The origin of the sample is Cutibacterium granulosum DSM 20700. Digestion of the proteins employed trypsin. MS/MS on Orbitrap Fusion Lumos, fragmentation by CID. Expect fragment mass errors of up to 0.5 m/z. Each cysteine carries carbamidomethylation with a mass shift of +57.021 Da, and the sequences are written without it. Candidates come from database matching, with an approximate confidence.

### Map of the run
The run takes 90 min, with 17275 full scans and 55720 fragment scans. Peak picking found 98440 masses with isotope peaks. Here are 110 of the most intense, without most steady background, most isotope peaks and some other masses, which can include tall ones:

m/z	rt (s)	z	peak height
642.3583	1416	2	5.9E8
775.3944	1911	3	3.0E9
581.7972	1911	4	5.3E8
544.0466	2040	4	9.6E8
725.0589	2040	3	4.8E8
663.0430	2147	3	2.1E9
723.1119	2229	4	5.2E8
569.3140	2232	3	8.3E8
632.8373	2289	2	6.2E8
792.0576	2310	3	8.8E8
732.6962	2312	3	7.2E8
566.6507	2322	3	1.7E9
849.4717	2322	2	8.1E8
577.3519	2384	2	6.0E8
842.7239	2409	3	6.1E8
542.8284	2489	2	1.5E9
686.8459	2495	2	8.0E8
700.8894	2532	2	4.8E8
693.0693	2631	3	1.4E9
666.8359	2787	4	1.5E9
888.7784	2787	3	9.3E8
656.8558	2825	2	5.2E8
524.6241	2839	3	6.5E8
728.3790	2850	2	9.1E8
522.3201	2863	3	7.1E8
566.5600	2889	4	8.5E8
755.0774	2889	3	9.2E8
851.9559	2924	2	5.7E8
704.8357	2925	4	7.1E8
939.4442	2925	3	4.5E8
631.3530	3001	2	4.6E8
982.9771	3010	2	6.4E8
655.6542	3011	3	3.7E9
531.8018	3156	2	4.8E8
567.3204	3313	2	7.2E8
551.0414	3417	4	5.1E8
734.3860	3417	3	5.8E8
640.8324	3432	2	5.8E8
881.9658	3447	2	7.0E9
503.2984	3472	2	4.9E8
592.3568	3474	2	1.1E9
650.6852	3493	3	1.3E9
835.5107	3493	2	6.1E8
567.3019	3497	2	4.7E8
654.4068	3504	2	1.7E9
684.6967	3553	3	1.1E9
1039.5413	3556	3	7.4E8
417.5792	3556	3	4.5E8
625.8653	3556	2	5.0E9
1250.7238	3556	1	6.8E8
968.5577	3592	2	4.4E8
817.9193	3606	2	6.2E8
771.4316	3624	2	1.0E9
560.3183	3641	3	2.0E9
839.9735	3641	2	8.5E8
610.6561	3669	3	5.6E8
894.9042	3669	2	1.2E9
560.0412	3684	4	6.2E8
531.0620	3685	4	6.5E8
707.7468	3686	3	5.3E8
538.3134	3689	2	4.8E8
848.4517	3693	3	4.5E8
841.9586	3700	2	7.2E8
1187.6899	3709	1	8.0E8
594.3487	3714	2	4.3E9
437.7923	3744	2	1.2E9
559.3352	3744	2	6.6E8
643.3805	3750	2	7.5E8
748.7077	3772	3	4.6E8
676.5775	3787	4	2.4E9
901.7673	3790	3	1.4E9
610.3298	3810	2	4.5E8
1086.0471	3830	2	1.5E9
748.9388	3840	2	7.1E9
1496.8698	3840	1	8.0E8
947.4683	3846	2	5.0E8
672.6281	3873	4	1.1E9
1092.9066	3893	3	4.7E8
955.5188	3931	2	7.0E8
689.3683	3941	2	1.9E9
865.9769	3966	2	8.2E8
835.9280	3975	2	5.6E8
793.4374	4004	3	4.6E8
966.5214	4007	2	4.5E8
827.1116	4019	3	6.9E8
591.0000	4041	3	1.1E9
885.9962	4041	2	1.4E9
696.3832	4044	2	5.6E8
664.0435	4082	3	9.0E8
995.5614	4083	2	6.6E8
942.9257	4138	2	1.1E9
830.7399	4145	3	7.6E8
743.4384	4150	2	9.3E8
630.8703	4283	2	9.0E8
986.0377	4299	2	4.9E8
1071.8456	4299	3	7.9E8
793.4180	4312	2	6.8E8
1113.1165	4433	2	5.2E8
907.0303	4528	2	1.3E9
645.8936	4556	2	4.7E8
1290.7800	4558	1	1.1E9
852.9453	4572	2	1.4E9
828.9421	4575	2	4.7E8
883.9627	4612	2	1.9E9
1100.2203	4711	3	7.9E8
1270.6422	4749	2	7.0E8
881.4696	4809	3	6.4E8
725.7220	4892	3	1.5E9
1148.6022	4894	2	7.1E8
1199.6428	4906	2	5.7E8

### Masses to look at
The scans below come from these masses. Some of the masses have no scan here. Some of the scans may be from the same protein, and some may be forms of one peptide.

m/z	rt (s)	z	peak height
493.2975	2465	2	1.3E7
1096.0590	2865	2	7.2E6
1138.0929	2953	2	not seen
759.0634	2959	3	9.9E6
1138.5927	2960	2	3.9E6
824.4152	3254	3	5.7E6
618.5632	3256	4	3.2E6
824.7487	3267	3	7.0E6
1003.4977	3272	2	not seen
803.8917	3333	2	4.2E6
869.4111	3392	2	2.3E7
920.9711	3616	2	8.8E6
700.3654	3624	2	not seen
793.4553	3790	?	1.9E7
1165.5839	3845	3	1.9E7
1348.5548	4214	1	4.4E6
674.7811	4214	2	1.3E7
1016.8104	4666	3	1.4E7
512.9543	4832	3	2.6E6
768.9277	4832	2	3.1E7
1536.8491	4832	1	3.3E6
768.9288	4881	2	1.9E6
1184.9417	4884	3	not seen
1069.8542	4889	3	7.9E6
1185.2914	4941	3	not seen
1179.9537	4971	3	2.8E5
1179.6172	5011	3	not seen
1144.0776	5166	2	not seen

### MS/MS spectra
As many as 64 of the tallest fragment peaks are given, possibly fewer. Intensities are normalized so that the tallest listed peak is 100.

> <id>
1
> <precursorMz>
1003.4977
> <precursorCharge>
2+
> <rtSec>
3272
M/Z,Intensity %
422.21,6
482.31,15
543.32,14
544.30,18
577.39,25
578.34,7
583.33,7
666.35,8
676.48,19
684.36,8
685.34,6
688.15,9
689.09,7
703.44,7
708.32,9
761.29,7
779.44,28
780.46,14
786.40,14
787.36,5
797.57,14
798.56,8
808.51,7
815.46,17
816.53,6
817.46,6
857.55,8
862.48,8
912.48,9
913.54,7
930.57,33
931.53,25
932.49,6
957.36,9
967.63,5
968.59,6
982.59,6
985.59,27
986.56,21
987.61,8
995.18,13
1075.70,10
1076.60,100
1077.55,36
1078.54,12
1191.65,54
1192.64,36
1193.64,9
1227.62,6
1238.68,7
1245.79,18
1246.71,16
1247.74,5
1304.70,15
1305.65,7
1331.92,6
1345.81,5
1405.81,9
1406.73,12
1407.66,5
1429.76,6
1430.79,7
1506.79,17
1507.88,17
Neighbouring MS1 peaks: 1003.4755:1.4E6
Sequence: ELTGVTTLDPSLANTASCR (prob. 90%)
Ion assignments: 422.21 y3, 482.31 b5-H2O, 577.39 y5-NH3, 578.34 y5-NH3 13C, 583.33 b6-H2O, 684.36 b7-H2O, 703.44 y13(2+), 708.32 y6, 779.44 y7, 780.46 y7 13C, 797.57 b8-H2O, 798.56 b8-H2O 13C, 815.46 b8, 816.53 b8 13C, 912.48 b9-H2O, 930.57 b9, 1076.60 y10, 1077.55 y10 13C, 1191.65 y11, 1192.64 y11 13C, 1227.62 b12, 1304.70 y12, 1305.65 y12 13C, 1405.81 y13, 1506.79 y14, 1507.88 y14 13C

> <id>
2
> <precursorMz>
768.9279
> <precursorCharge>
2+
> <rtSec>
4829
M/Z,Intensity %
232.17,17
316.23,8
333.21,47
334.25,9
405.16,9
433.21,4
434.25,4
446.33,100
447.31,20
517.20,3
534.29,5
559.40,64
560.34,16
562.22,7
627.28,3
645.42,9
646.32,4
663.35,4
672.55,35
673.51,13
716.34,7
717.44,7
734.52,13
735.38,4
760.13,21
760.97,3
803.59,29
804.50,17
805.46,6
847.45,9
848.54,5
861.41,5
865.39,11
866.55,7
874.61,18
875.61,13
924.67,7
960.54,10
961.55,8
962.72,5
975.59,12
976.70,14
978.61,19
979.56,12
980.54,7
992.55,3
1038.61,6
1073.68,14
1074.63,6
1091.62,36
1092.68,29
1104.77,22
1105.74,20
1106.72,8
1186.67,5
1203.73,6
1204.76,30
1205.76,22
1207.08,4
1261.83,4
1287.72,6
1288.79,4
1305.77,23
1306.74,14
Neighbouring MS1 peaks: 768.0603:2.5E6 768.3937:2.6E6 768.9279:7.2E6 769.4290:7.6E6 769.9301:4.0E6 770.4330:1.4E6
Sequence: VSFVETAMLLITGR (prob. 99%)
Ion assignments: 232.17 y2, 316.23 b3-H2O or y3-NH3, 333.21 y3, 334.25 b3, 433.21 b4, 446.33 y4, 447.31 y4 13C, 534.29 a5, 559.40 y5, 560.34 y5 13C, 645.42 b6-H2O, 646.32 b6-H2O 13C, 663.35 b6, 672.55 y6, 673.51 y6 13C, 716.34 b7-H2O, 734.52 b7, 735.38 b7 13C, 760.13 prec-H2O(2+), 803.59 y7, 804.50 y7 13C, 847.45 b8-H2O, 848.54 b8-H2O 13C, 865.39 b8, 866.55 b8 13C, 874.61 y8, 875.61 y8 13C, 960.54 b9-H2O, 975.59 y9, 978.61 b9, 979.56 b9 13C, 1073.68 b10-H2O, 1074.63 b10-H2O 13C, 1091.62 b10, 1092.68 b10 13C, 1104.77 y10, 1203.73 y11, 1204.76 b11, 1205.76 b11 13C, 1287.72 b12-H2O, 1305.77 b12, 1306.74 b12 13C

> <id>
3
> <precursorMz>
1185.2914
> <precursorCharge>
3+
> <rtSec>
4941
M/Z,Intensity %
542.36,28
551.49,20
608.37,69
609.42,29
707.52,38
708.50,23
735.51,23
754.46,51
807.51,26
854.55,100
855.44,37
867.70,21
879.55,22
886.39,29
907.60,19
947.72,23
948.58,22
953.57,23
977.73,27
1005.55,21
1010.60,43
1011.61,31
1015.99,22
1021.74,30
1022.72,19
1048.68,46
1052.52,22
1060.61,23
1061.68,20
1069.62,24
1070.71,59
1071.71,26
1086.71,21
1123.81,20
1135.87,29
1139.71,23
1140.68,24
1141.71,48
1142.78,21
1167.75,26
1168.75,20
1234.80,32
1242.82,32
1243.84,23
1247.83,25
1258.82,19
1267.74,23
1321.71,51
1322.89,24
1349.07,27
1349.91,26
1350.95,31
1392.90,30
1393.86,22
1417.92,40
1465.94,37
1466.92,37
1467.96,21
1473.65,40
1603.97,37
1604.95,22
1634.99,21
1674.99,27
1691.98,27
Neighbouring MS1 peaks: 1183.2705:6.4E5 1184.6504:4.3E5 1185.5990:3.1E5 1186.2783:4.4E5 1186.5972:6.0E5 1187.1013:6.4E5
Sequence: LPVVMFVAGGVATPADAALVMQM(ox)GAEGVFVGSGIFK selected as M+1 (prob. 45%) / LPVVMFVAGGVATPADAALVM(ox)QMGAEGVFVGSGIFK selected as M+1 (prob. 35%) / LPVVMFVAGGVATPADAALVMQ(deam)M(ox)GAEGVFVGSGIFK (prob. 5%)
Ion assignments (best match): 551.49 y5, 608.37 y6, 609.42 y6 13C, 707.52 y7, 708.50 y7 13C, 854.55 y8, 855.44 y8 13C, 953.57 y9, 1010.60 y10, 1011.61 y10 13C, 1070.71 b11, 1071.71 b11 13C, 1139.71 y11, 1141.71 b12, 1142.78 b12 13C, 1267.74 y13, 1349.07 y28(2+), 1392.90 b15-H2O, 1393.86 b15-H2O 13C, 1473.65 b30(2+)

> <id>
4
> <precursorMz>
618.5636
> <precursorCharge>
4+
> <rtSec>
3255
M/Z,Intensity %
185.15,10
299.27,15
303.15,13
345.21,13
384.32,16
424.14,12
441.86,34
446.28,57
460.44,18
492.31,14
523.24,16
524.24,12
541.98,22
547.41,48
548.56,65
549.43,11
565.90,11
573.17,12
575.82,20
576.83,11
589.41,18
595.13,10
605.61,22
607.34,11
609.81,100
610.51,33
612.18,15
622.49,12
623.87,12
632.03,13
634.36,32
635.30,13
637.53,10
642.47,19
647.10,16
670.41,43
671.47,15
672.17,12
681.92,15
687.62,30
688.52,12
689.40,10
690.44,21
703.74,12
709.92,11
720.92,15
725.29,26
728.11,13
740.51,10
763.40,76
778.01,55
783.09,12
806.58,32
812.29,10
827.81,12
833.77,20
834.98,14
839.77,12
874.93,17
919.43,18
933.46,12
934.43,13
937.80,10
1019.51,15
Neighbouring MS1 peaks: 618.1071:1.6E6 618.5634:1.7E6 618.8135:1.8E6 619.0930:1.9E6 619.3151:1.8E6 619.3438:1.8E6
Sequence: ALNLFFVLHADHGQNCSTTAVR (prob. 99%)
Ion assignments: 185.15 b2, 299.27 b3, 345.21 y3, 446.28 y4, 547.41 y5, 634.36 y6, 635.30 y6 13C, 687.62 y18(3+), 725.29 y19(3+), 763.40 y20(3+), 833.77 y15(2+), 839.77 b15(2+), 919.43 b16(2+)

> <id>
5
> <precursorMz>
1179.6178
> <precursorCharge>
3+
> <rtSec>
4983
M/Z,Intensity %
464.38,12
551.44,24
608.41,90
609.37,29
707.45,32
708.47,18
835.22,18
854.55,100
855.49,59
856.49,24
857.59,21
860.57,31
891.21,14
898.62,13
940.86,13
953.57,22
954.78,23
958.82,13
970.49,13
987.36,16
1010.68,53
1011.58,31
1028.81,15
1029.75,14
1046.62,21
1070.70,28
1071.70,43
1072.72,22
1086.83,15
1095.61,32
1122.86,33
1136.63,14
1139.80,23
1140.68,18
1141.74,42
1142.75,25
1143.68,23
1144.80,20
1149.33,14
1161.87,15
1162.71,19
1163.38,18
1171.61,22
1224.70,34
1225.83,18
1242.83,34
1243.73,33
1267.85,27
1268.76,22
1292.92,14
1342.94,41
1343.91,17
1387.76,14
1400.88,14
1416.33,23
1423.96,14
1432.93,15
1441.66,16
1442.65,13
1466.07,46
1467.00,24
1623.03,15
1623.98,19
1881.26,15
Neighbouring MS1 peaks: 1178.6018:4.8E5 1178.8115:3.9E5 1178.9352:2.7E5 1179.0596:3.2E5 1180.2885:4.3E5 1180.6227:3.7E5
Sequence: LPVVMFVAGGVATPADAALVMQMGAEGVFVGSGIFK (prob. 90%)
Ion assignments: 464.38 y4, 551.44 y5, 608.41 y6, 609.37 y6 13C, 707.45 y7, 708.47 y7 13C, 854.55 y8, 855.49 y8 13C, 891.21 b19(2+), 940.86 b20(2+), 953.57 y9 or b10-H2O, 1010.68 y10, 1011.58 y10 13C, 1070.70 b11, 1139.80 y11 or y23-NH3(2+), 1141.74 b12, 1142.75 b12 13C, 1224.70 b13-H2O, 1225.83 b13-H2O 13C, 1242.83 b13, 1243.73 b13 13C, 1267.85 y13, 1268.76 y13 13C, 1292.92 b27(2+)

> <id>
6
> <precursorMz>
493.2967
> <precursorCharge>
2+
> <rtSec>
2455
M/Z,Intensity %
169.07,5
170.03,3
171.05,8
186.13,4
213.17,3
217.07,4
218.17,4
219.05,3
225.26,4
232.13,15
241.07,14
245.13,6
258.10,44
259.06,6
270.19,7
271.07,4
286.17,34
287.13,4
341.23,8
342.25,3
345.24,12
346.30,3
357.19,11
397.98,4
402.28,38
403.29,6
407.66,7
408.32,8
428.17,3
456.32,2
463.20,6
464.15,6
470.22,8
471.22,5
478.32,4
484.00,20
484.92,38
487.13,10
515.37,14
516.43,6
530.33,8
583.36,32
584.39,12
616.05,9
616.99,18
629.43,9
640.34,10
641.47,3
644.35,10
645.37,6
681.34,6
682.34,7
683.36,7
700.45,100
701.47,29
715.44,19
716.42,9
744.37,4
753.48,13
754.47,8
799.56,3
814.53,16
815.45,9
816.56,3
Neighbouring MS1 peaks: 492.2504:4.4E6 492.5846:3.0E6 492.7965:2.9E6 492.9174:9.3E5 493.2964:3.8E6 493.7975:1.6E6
Sequence: WVAVQALAK (prob. 90%) / AVVAELGLGR selected as M+1 (prob. 5%)
More than one peptide fits the precursor and some of the fragments.
Ion assignments (best match): 218.17 y2, 258.10 a2, 286.17 b2, 357.19 b3, 402.28 y4, 403.29 y4 13C, 456.32 b4, 530.33 y5, 629.43 y6, 700.45 y7, 701.47 y7 13C, 799.56 y8

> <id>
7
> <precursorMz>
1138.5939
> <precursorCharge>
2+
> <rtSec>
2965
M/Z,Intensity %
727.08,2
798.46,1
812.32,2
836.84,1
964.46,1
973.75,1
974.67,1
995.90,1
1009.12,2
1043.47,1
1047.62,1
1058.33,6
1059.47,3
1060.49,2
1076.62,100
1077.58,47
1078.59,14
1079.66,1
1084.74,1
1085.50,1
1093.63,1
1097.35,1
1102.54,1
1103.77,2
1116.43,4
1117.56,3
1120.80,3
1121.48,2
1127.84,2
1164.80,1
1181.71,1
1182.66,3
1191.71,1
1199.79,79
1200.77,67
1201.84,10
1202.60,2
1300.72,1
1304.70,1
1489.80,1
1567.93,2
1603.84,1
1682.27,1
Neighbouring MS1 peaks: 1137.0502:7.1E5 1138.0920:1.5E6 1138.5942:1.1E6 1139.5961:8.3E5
Sequence: LRELTGVTTLDPSLANTASCR selected as M+1 (prob. 90%)
Ion assignments: 1076.62 y10, 1077.58 y10 13C, 1182.66 b11-NH3, 1199.79 b11, 1200.77 b11 13C

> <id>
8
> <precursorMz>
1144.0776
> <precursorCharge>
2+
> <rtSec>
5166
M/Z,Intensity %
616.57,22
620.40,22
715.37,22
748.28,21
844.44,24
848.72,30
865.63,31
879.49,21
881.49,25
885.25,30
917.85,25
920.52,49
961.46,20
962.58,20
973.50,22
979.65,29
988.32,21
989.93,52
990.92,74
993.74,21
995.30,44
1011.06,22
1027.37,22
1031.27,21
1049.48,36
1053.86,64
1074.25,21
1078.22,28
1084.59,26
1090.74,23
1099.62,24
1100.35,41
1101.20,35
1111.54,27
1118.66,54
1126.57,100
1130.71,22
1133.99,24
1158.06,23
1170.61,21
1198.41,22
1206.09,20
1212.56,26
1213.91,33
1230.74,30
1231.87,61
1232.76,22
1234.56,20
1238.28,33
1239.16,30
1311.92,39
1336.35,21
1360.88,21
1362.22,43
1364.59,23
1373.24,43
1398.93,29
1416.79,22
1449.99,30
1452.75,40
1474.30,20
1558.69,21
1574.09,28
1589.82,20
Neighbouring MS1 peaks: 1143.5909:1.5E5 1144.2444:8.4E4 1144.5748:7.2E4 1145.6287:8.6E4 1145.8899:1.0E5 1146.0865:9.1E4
Sequence: unidentified

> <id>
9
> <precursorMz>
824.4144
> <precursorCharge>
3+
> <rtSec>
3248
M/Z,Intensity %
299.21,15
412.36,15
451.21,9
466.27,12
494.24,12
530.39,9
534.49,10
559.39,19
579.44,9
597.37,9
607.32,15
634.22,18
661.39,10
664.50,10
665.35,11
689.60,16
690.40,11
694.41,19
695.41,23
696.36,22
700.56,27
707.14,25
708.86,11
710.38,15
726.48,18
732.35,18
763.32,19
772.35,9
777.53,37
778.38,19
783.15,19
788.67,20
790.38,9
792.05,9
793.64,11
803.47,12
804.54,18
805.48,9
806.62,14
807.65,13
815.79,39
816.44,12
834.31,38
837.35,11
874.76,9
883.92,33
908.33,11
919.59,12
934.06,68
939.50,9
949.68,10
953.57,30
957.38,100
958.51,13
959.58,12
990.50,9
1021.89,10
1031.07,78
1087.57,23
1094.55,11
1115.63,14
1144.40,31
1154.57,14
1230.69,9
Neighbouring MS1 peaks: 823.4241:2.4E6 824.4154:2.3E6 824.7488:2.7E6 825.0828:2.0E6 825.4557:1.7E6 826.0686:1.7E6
The same neutral mass as scan 4, at another charge and at about the same time. The peaks in common include scan 4's b3, b16(2+), y6 and y20(3+).
Sequence: ALNLFFVLHADHGQNCSTTAVR (prob. 99%)
Ion assignments: 299.21 b3, 412.36 b4, 559.39 b5, 634.22 y6, 708.86 y13(2+), 763.32 y20(3+), 777.53 y14(2+), 834.31 y15(2+), 883.92 y16(2+), 908.33 y8, 919.59 b16(2+), 957.38 y17(2+), 1144.40 y20(2+), 1230.69 y11

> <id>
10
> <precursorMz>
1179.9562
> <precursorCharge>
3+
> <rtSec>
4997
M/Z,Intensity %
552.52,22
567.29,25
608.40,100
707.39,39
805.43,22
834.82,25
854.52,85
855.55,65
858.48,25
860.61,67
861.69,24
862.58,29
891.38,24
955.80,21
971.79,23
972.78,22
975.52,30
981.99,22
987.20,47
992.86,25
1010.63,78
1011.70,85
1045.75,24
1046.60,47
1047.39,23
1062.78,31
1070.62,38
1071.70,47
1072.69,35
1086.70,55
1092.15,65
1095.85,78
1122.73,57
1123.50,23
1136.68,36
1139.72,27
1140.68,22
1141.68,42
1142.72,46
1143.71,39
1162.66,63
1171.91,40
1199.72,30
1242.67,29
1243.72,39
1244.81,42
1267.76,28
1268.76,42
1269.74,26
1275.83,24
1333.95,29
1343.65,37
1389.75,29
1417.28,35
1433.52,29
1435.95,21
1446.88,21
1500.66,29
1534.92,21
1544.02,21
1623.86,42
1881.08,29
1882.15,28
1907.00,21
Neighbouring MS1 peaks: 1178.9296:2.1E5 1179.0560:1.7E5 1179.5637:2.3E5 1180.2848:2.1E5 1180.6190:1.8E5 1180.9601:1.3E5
Sequence: LPVVMFVAGGVATPADAALVMQMGAEGVFVGSGIFK selected as M+1 (prob. 90%)
Ion assignments: 608.40 y6, 707.39 y7, 834.82 b18(2+), 854.52 y8, 891.38 b19(2+), 1010.63 y10, 1070.62 b11, 1139.72 y11, 1140.68 y11 13C, 1141.68 b12, 1199.72 b25(2+), 1242.67 b13, 1267.76 y13

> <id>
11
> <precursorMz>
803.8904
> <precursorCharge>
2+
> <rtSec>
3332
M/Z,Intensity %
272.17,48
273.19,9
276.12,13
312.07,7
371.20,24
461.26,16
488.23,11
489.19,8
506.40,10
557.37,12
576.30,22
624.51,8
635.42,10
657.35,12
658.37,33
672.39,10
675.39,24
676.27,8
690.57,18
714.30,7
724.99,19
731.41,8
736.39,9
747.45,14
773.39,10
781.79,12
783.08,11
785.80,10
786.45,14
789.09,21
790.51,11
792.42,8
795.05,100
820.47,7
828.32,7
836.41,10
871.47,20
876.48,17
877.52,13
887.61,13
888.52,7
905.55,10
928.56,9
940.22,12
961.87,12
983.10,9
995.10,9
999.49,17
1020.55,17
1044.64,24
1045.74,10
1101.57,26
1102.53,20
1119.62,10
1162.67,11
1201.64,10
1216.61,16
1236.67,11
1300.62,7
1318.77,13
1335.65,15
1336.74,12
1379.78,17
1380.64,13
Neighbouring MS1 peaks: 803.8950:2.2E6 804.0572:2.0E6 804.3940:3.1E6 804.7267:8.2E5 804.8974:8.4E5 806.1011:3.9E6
Sequence: QVYDGPASMTWVPR (prob. 99%)
Ion assignments: 272.17 y2, 371.20 y3, 488.23 b4-H2O, 557.37 y4, 658.37 y5, 690.57 y12(2+), 714.30 b7-NH3, 731.41 b7, 795.05 prec-H2O(2+), 876.48 y7, 1044.64 y9, 1045.74 y9 13C, 1101.57 y10, 1102.53 y10 13C, 1216.61 y11, 1236.67 b11, 1335.65 b12, 1336.74 b12 13C, 1379.78 y12, 1380.64 y12 13C

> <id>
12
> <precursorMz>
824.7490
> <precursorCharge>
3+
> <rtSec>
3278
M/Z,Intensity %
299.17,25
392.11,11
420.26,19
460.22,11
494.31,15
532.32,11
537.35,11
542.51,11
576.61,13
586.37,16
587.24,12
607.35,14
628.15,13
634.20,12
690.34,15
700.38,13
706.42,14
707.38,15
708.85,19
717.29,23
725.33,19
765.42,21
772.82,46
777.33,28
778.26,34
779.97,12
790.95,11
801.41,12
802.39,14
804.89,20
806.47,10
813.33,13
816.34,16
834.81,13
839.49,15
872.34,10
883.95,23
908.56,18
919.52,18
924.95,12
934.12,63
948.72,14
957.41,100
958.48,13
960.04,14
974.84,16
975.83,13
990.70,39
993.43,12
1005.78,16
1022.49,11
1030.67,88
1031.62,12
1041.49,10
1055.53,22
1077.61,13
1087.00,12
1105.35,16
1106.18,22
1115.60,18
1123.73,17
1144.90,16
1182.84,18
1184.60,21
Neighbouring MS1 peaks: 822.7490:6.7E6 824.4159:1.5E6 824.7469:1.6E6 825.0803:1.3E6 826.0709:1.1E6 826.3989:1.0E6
Sequence: ALNLFFVLHADHGQNCSTTAVR selected as M+1 (prob. 85%)
Ion assignments: 299.17 b3, 634.20 y6, 706.42 b6, 708.85 y13(2+), 777.33 y14(2+) or y7-NH3, 839.49 b15(2+), 908.56 y8, 919.52 b16(2+), 957.41 y17(2+), 1030.67 y18(2+), 1055.53 b9, 1087.00 y19(2+)

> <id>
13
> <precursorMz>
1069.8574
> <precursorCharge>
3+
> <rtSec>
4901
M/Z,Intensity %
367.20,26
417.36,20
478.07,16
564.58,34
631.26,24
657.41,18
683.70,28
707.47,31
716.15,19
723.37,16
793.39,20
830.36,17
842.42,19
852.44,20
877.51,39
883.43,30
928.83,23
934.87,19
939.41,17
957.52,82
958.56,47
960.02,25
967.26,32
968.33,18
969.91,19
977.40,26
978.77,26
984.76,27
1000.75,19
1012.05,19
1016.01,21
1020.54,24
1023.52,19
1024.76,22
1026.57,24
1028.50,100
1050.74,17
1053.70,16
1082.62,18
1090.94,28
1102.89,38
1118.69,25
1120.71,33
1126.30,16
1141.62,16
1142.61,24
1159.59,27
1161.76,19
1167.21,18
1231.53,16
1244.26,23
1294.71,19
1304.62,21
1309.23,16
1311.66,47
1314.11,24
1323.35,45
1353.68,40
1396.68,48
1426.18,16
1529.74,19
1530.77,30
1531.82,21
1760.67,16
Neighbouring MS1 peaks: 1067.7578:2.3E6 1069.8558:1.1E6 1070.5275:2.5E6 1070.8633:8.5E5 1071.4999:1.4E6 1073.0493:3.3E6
Sequence: MDRQDPLLDIAQELEEAVLADDYFIER (prob. 90%)
Ion assignments: 417.36 y3, 842.42 y6, 939.41 y7-H2O, 957.52 y7, 958.56 y7 13C, 984.76 b17(2+), 1028.50 y8, 1053.70 y18-H2O(2+), 1090.94 b19(2+), 1126.30 b20(2+), 1141.62 y9, 1294.71 y11-NH3, 1311.66 y11, 1314.11 b23-NH3(2+) or b23-H2O(2+), 1396.68 b12, 1529.74 y26-H2O(2+)

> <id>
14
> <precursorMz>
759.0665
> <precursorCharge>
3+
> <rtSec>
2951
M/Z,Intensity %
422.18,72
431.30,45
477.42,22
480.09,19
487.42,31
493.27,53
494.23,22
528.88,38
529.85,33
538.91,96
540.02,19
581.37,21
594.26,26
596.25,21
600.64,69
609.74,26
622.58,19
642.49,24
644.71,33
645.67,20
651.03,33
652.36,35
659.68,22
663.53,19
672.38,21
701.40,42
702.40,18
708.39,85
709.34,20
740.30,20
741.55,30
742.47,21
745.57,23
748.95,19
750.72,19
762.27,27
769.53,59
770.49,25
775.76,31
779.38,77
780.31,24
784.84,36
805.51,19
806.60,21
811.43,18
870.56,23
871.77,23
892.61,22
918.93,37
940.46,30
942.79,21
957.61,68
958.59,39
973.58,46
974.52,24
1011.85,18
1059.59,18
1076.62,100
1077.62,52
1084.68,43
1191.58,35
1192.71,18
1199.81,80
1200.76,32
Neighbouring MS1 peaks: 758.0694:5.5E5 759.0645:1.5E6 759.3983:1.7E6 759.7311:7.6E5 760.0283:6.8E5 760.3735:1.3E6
Relative to scan 1, the neutral mass is about 269.20 Da heavier. Shared peaks include that scan's y3, y6, y7, y10 and y11. Shifted by that mass: scan 1's b8 to 1084.68 (b10 here), b9 to 1199.81 (b11 here).
Sequence: LRELTGVTTLDPSLANTASCR (prob. 99%)
Ion assignments: 422.18 y3, 493.27 y4, 494.23 y4 13C, 538.91 y10(2+), 594.26 y5, 596.25 y11(2+), 600.64 b11(2+), 642.49 a6, 708.39 y6, 709.34 y6 13C, 748.95 b14(2+), 769.53 b7, 770.49 b7 13C, 779.38 y7, 780.31 y7 13C, 784.84 b15(2+), 870.56 b8, 1076.62 y10, 1077.62 y10 13C, 1084.68 b10, 1191.58 y11, 1192.71 y11 13C, 1199.81 b11, 1200.76 b11 13C

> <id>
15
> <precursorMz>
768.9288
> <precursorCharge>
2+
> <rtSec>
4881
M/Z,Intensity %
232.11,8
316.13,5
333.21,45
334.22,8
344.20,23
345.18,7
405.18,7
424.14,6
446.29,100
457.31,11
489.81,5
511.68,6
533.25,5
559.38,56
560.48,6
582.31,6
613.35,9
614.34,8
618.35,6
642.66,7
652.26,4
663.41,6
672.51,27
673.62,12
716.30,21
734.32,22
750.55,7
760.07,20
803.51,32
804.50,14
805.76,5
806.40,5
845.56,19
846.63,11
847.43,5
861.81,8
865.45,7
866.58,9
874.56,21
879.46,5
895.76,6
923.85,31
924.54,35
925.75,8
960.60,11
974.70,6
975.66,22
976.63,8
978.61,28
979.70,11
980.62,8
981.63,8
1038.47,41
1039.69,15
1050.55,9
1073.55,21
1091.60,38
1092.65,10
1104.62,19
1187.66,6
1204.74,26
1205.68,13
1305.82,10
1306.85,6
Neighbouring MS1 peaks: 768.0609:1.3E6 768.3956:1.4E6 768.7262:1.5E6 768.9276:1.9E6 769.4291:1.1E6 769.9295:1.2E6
Same precursor as scan 2. The peaks in common include that scan's y3, y4, y5, y6, y7, y8, y9 and y10.
Sequence: VSFVETAMLLITGR (prob. 99%)
Ion assignments: 232.11 y2, 333.21 y3, 334.22 b3, 405.18 a4, 446.29 y4, 559.38 y5, 560.48 y5 13C, 663.41 b6, 672.51 y6, 673.62 y6 13C, 716.30 b7-H2O, 734.32 b7, 760.07 prec-H2O(2+), 803.51 y7, 804.50 y7 13C, 865.45 b8, 874.56 y8, 960.60 b9-H2O, 975.66 y9, 976.63 y9 13C, 978.61 b9, 979.70 b9 13C, 1073.55 b10-H2O, 1091.60 b10, 1092.65 b10 13C, 1104.62 y10, 1187.66 b11-NH3, 1204.74 b11, 1205.68 b11 13C, 1305.82 b12, 1306.85 b12 13C

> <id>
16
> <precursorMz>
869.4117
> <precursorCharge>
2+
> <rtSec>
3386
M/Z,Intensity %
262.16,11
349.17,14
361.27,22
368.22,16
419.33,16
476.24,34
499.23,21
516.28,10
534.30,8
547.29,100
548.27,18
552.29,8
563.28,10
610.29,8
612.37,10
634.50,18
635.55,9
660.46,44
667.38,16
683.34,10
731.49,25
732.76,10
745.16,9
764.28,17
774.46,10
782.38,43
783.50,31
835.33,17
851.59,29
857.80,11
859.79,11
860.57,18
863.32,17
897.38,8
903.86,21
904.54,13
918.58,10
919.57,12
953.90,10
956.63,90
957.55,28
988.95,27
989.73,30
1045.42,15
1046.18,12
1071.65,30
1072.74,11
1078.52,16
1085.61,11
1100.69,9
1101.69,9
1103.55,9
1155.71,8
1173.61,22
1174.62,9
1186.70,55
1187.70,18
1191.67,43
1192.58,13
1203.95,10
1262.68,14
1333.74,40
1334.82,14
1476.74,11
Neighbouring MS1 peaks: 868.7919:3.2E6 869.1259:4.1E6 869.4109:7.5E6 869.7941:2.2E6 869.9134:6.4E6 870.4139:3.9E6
Sequence: ATTMFDDPQAIADVSR (prob. 99%)
Ion assignments: 262.16 y2, 361.27 y3, 476.24 y4, 534.30 b5-H2O, 547.29 y5, 548.27 y5 13C, 552.29 b5, 660.46 y6, 667.38 b6, 731.49 y7, 764.28 b7-H2O, 782.38 b7, 860.57 prec-H2O(2+), 956.63 y9, 957.55 y9 13C, 1071.65 y10, 1072.74 y10 13C, 1078.52 b10, 1173.61 b11-H2O, 1186.70 y11, 1187.70 y11 13C, 1191.67 b11, 1192.58 b11 13C, 1262.68 b12, 1333.74 y12, 1334.82 y12 13C, 1476.74 b14

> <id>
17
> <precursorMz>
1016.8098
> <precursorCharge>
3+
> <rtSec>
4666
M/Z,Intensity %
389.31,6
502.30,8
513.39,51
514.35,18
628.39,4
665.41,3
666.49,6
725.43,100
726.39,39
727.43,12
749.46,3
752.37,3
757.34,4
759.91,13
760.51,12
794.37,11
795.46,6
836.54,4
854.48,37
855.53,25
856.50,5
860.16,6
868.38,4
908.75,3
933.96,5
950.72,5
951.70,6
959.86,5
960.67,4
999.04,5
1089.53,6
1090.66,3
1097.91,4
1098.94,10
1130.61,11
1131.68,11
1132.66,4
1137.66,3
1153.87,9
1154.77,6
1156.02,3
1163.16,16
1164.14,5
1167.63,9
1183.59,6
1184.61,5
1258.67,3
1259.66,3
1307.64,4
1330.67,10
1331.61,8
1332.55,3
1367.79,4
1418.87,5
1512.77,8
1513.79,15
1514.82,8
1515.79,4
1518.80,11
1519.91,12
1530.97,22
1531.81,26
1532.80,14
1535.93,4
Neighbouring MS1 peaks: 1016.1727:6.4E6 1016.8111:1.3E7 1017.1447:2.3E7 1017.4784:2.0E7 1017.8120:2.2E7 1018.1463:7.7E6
Sequence: YVENFMHMMFSLPYQLYEPDPVAAR (prob. 90%)
Ion assignments: 513.39 y5, 514.35 y5 13C, 628.39 y6, 725.43 y7, 726.39 y7 13C, 759.91 y13(2+), 836.54 y8-H2O, 854.48 y8, 855.53 y8 13C, 860.16 y15(2+), 959.86 b15(2+), 999.04 y17(2+), 1130.61 y10, 1153.87 b18-H2O(2+) or b18-NH3(2+), 1183.59 b9, 1184.61 b9 13C, 1258.67 y11, 1259.66 b20-H2O(2+), 1330.67 b10, 1331.61 b10 13C, 1512.77 b12-H2O, 1518.80 y13, 1519.91 y13 13C

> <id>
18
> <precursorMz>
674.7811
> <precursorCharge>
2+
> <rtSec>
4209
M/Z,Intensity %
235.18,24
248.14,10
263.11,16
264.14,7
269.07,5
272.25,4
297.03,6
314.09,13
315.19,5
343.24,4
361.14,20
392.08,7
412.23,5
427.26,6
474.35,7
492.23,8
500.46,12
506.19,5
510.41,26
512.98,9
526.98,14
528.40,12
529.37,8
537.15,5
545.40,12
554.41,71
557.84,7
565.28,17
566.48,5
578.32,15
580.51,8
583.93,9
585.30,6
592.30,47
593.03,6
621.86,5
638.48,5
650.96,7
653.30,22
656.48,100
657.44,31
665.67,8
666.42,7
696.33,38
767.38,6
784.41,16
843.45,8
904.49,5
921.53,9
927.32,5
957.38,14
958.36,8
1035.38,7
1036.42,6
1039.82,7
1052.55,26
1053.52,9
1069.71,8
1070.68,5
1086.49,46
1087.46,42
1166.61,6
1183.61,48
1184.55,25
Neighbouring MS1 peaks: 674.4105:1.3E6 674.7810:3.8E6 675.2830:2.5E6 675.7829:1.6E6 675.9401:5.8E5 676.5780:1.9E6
Sequence: YVENFMHMMF (prob. 99%)
Ion assignments: 235.18 a2, 263.11 b2, 297.03 y2, 392.08 b3, 506.19 b4, 526.98 b8(2+), 565.28 y4, 566.48 y4 13C, 592.30 b9(2+), 653.30 b5, 665.67 prec-H2O(2+), 696.33 y5, 767.38 b6-NH3, 784.41 b6, 843.45 y6, 904.49 b7-NH3, 921.53 b7, 957.38 y7, 958.36 y7 13C, 1035.38 b8-NH3, 1036.42 b8-NH3 13C, 1052.55 b8, 1053.52 b8 13C, 1086.49 y8, 1166.61 b9-NH3, 1183.61 b9, 1184.55 b9 13C

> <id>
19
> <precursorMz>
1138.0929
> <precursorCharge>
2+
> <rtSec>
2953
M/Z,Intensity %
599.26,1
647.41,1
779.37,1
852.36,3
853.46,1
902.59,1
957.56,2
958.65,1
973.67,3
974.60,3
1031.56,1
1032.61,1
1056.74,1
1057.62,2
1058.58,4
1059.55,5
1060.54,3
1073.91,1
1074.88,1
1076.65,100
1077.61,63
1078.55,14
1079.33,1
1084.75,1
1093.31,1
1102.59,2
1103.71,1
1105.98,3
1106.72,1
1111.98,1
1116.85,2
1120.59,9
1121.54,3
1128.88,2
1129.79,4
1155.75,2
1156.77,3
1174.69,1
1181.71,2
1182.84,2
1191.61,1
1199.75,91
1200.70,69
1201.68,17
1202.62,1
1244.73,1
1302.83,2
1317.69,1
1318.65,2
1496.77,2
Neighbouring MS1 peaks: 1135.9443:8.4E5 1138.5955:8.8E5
Sequence: LRELTGVTTLDPSLANTASCR (prob. 60%)
Ion assignments: 1058.58 y10-H2O, 1059.55 y10-NH3, 1060.54 y10-NH3 13C, 1076.65 y10, 1077.61 y10 13C, 1199.75 b11, 1200.70 b11 13C

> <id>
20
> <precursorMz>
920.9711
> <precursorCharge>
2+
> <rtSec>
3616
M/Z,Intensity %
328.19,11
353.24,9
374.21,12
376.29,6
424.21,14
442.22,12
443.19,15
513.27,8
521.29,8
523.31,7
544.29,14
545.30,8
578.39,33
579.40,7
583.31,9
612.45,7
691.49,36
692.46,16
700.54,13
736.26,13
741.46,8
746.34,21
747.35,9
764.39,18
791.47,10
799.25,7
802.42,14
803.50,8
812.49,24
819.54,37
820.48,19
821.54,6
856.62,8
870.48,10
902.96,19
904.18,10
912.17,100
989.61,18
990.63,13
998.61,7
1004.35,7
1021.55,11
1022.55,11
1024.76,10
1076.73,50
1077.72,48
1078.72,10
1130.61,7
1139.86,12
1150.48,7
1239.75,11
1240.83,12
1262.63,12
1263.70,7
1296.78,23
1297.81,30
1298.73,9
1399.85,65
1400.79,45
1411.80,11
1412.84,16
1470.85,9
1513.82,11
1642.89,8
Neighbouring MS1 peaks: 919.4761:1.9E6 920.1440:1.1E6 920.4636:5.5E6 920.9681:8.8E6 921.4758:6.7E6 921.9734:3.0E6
Sequence: ELQAPYDLVAEVAHTGK (prob. 90%) / TPETDGYSAVQLGFGAVK selected as M+1 (prob. 5%)
More than one peptide fits the precursor and some of the fragments.
Ion assignments (best match): 353.24 b3-H2O, 424.21 b4-H2O or y4-H2O, 442.22 y4 or b4, 513.27 y5, 521.29 b5-H2O, 612.45 y6, 691.49 y13-H2O(2+), 700.54 y13(2+), 736.26 y14(2+), 741.46 y7, 799.25 b7-H2O, 812.49 y8, 819.54 b15(2+), 856.62 y16(2+), 912.17 prec-H2O(2+), 1024.76 y10, 1139.86 y11, 1399.85 y13, 1400.79 y13 13C, 1470.85 y14

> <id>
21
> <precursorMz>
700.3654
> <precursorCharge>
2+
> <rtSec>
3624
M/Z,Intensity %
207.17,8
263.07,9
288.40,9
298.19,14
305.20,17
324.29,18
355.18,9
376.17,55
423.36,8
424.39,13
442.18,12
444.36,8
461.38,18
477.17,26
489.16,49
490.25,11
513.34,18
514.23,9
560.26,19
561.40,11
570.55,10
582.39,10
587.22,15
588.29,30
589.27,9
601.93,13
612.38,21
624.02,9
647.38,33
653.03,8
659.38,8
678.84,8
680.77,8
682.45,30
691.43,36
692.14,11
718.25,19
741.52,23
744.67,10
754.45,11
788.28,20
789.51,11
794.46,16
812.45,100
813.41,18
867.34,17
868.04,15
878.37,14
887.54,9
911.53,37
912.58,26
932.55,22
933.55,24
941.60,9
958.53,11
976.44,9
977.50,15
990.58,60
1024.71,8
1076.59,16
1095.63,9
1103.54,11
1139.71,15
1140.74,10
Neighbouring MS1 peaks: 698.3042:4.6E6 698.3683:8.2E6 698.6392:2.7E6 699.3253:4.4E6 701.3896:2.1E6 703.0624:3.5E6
Relative to scan 20, this peptide measures about 441.21 Da lighter. Shared peaks include that scan's y5, y6, y7, y8, y10 and y11.
Sequence: PYDLVAEVAHTGK (prob. 99%)
Ion assignments: 305.20 y3, 376.17 b3, 442.18 y4, 489.16 b4, 490.25 b4 13C, 513.34 y5, 560.26 a5, 570.55 y11(2+), 588.29 b5, 589.27 b5 13C, 612.38 y6, 659.38 b6, 691.43 prec-H2O(2+), 741.52 y7, 794.46 y8-H2O, 812.45 y8, 813.41 y8 13C, 887.54 b8, 911.53 y9, 912.58 y9 13C, 958.53 b9, 1024.71 y10, 1095.63 b10, 1139.71 y11, 1140.74 y11 13C

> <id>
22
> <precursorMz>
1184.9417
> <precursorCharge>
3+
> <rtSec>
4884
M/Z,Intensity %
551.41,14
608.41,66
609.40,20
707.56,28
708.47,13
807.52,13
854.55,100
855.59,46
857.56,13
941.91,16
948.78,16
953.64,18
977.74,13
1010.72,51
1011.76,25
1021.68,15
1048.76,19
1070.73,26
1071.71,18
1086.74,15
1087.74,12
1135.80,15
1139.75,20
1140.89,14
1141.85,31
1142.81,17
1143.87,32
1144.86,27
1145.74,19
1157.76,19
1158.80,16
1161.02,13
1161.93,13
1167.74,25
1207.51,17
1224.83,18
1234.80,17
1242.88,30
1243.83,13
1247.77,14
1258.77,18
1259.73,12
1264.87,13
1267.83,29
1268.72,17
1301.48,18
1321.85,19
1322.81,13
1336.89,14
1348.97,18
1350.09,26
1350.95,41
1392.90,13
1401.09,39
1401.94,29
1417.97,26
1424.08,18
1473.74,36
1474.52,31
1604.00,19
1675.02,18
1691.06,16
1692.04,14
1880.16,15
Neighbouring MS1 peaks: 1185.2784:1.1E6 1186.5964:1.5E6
Sequence: LPVVMFVAGGVATPADAALVMQM(ox)GAEGVFVGSGIFK (prob. 45%) / LPVVMFVAGGVATPADAALVM(ox)QMGAEGVFVGSGIFK (prob. 40%)
Same sequence; the site is what is uncertain.
Ion assignments (best match): 551.41 y5, 608.41 y6, 609.40 y6 13C, 707.56 y7, 708.47 y7 13C, 854.55 y8, 855.59 y8 13C, 857.56 b8, 953.64 y9, 1010.72 y10, 1011.76 y10 13C, 1070.73 b11, 1071.71 b11 13C, 1139.75 y11, 1140.89 y11 13C, 1141.85 b12, 1142.81 b12 13C, 1143.87 b23(2+), 1224.83 b13-H2O, 1267.83 y13, 1268.72 y13 13C, 1321.85 b14-H2O, 1322.81 b14-H2O 13C, 1348.97 y28(2+), 1392.90 b15-H2O, 1424.08 b29(2+), 1473.74 b30(2+), 1880.16 b20

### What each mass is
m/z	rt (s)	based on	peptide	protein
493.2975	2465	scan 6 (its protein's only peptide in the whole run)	WVAVQALAK	Ribosomal RNA small subunit methyltransferase E (U1FFS5) (rests on one peptide)
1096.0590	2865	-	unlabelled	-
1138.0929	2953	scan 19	LRELTGVTTLDPSLANTASCR (uncertain)	gltA, if the peptide is right
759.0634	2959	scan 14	LRELTGVTTLDPSLANTASCR	gltA
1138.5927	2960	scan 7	LRELTGVTTLDPSLANTASCR selected as M+1	gltA
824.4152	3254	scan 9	ALNLFFVLHADHGQNCSTTAVR	gltA
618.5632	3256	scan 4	ALNLFFVLHADHGQNCSTTAVR	gltA
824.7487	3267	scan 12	ALNLFFVLHADHGQNCSTTAVR selected as M+1	gltA
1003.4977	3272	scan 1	ELTGVTTLDPSLANTASCR	gltA
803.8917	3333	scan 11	QVYDGPASMTWVPR	gltA
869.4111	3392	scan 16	ATTMFDDPQAIADVSR	pdxS
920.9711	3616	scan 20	ELQAPYDLVAEVAHTGK	pdxS
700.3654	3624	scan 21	PYDLVAEVAHTGK	pdxS
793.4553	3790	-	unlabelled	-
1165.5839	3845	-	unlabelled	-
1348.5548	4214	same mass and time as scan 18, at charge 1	YVENFMHMMF	gltA
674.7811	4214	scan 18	YVENFMHMMF	gltA
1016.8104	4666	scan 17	YVENFMHMMFSLPYQLYEPDPVAAR	gltA
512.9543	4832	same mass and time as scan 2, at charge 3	VSFVETAMLLITGR	gltA
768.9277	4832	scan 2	VSFVETAMLLITGR	gltA
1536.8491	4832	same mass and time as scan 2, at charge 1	VSFVETAMLLITGR	gltA
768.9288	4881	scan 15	VSFVETAMLLITGR	gltA
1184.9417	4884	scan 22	LPVVMFVAGGVATPADAALVMQM(ox)GAEGVFVGSGIFK (site uncertain)	pdxS
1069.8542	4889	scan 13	MDRQDPLLDIAQELEEAVLADDYFIER	gltA
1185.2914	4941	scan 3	LPVVMFVAGGVATPADAALVMQM(ox)GAEGVFVGSGIFK selected as M+1 (modification uncertain)	pdxS
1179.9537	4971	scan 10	LPVVMFVAGGVATPADAALVMQMGAEGVFVGSGIFK selected as M+1	pdxS
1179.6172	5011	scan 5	LPVVMFVAGGVATPADAALVMQMGAEGVFVGSGIFK	pdxS
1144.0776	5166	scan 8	unlabelled	-

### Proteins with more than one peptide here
- Scans 1, 2, 4, 7, 9, 11, 12, 13, 14, 15, 17 and 18: 8 peptides of Citrate synthase (gltA, U1EUP5). These scans cover residues 34-54, 82-95, 193-239, 328-354 and 410-423 of its 427 residues. Scan 19 may belong here too.
- Scans 3, 5, 10, 16, 20, 21 and 22: 4 peptides of Pyridoxal 5'-phosphate synthase subunit PdxS (pdxS, A0A9X5R423). These scans cover residues 199-251 and 265-280 of its 305 residues.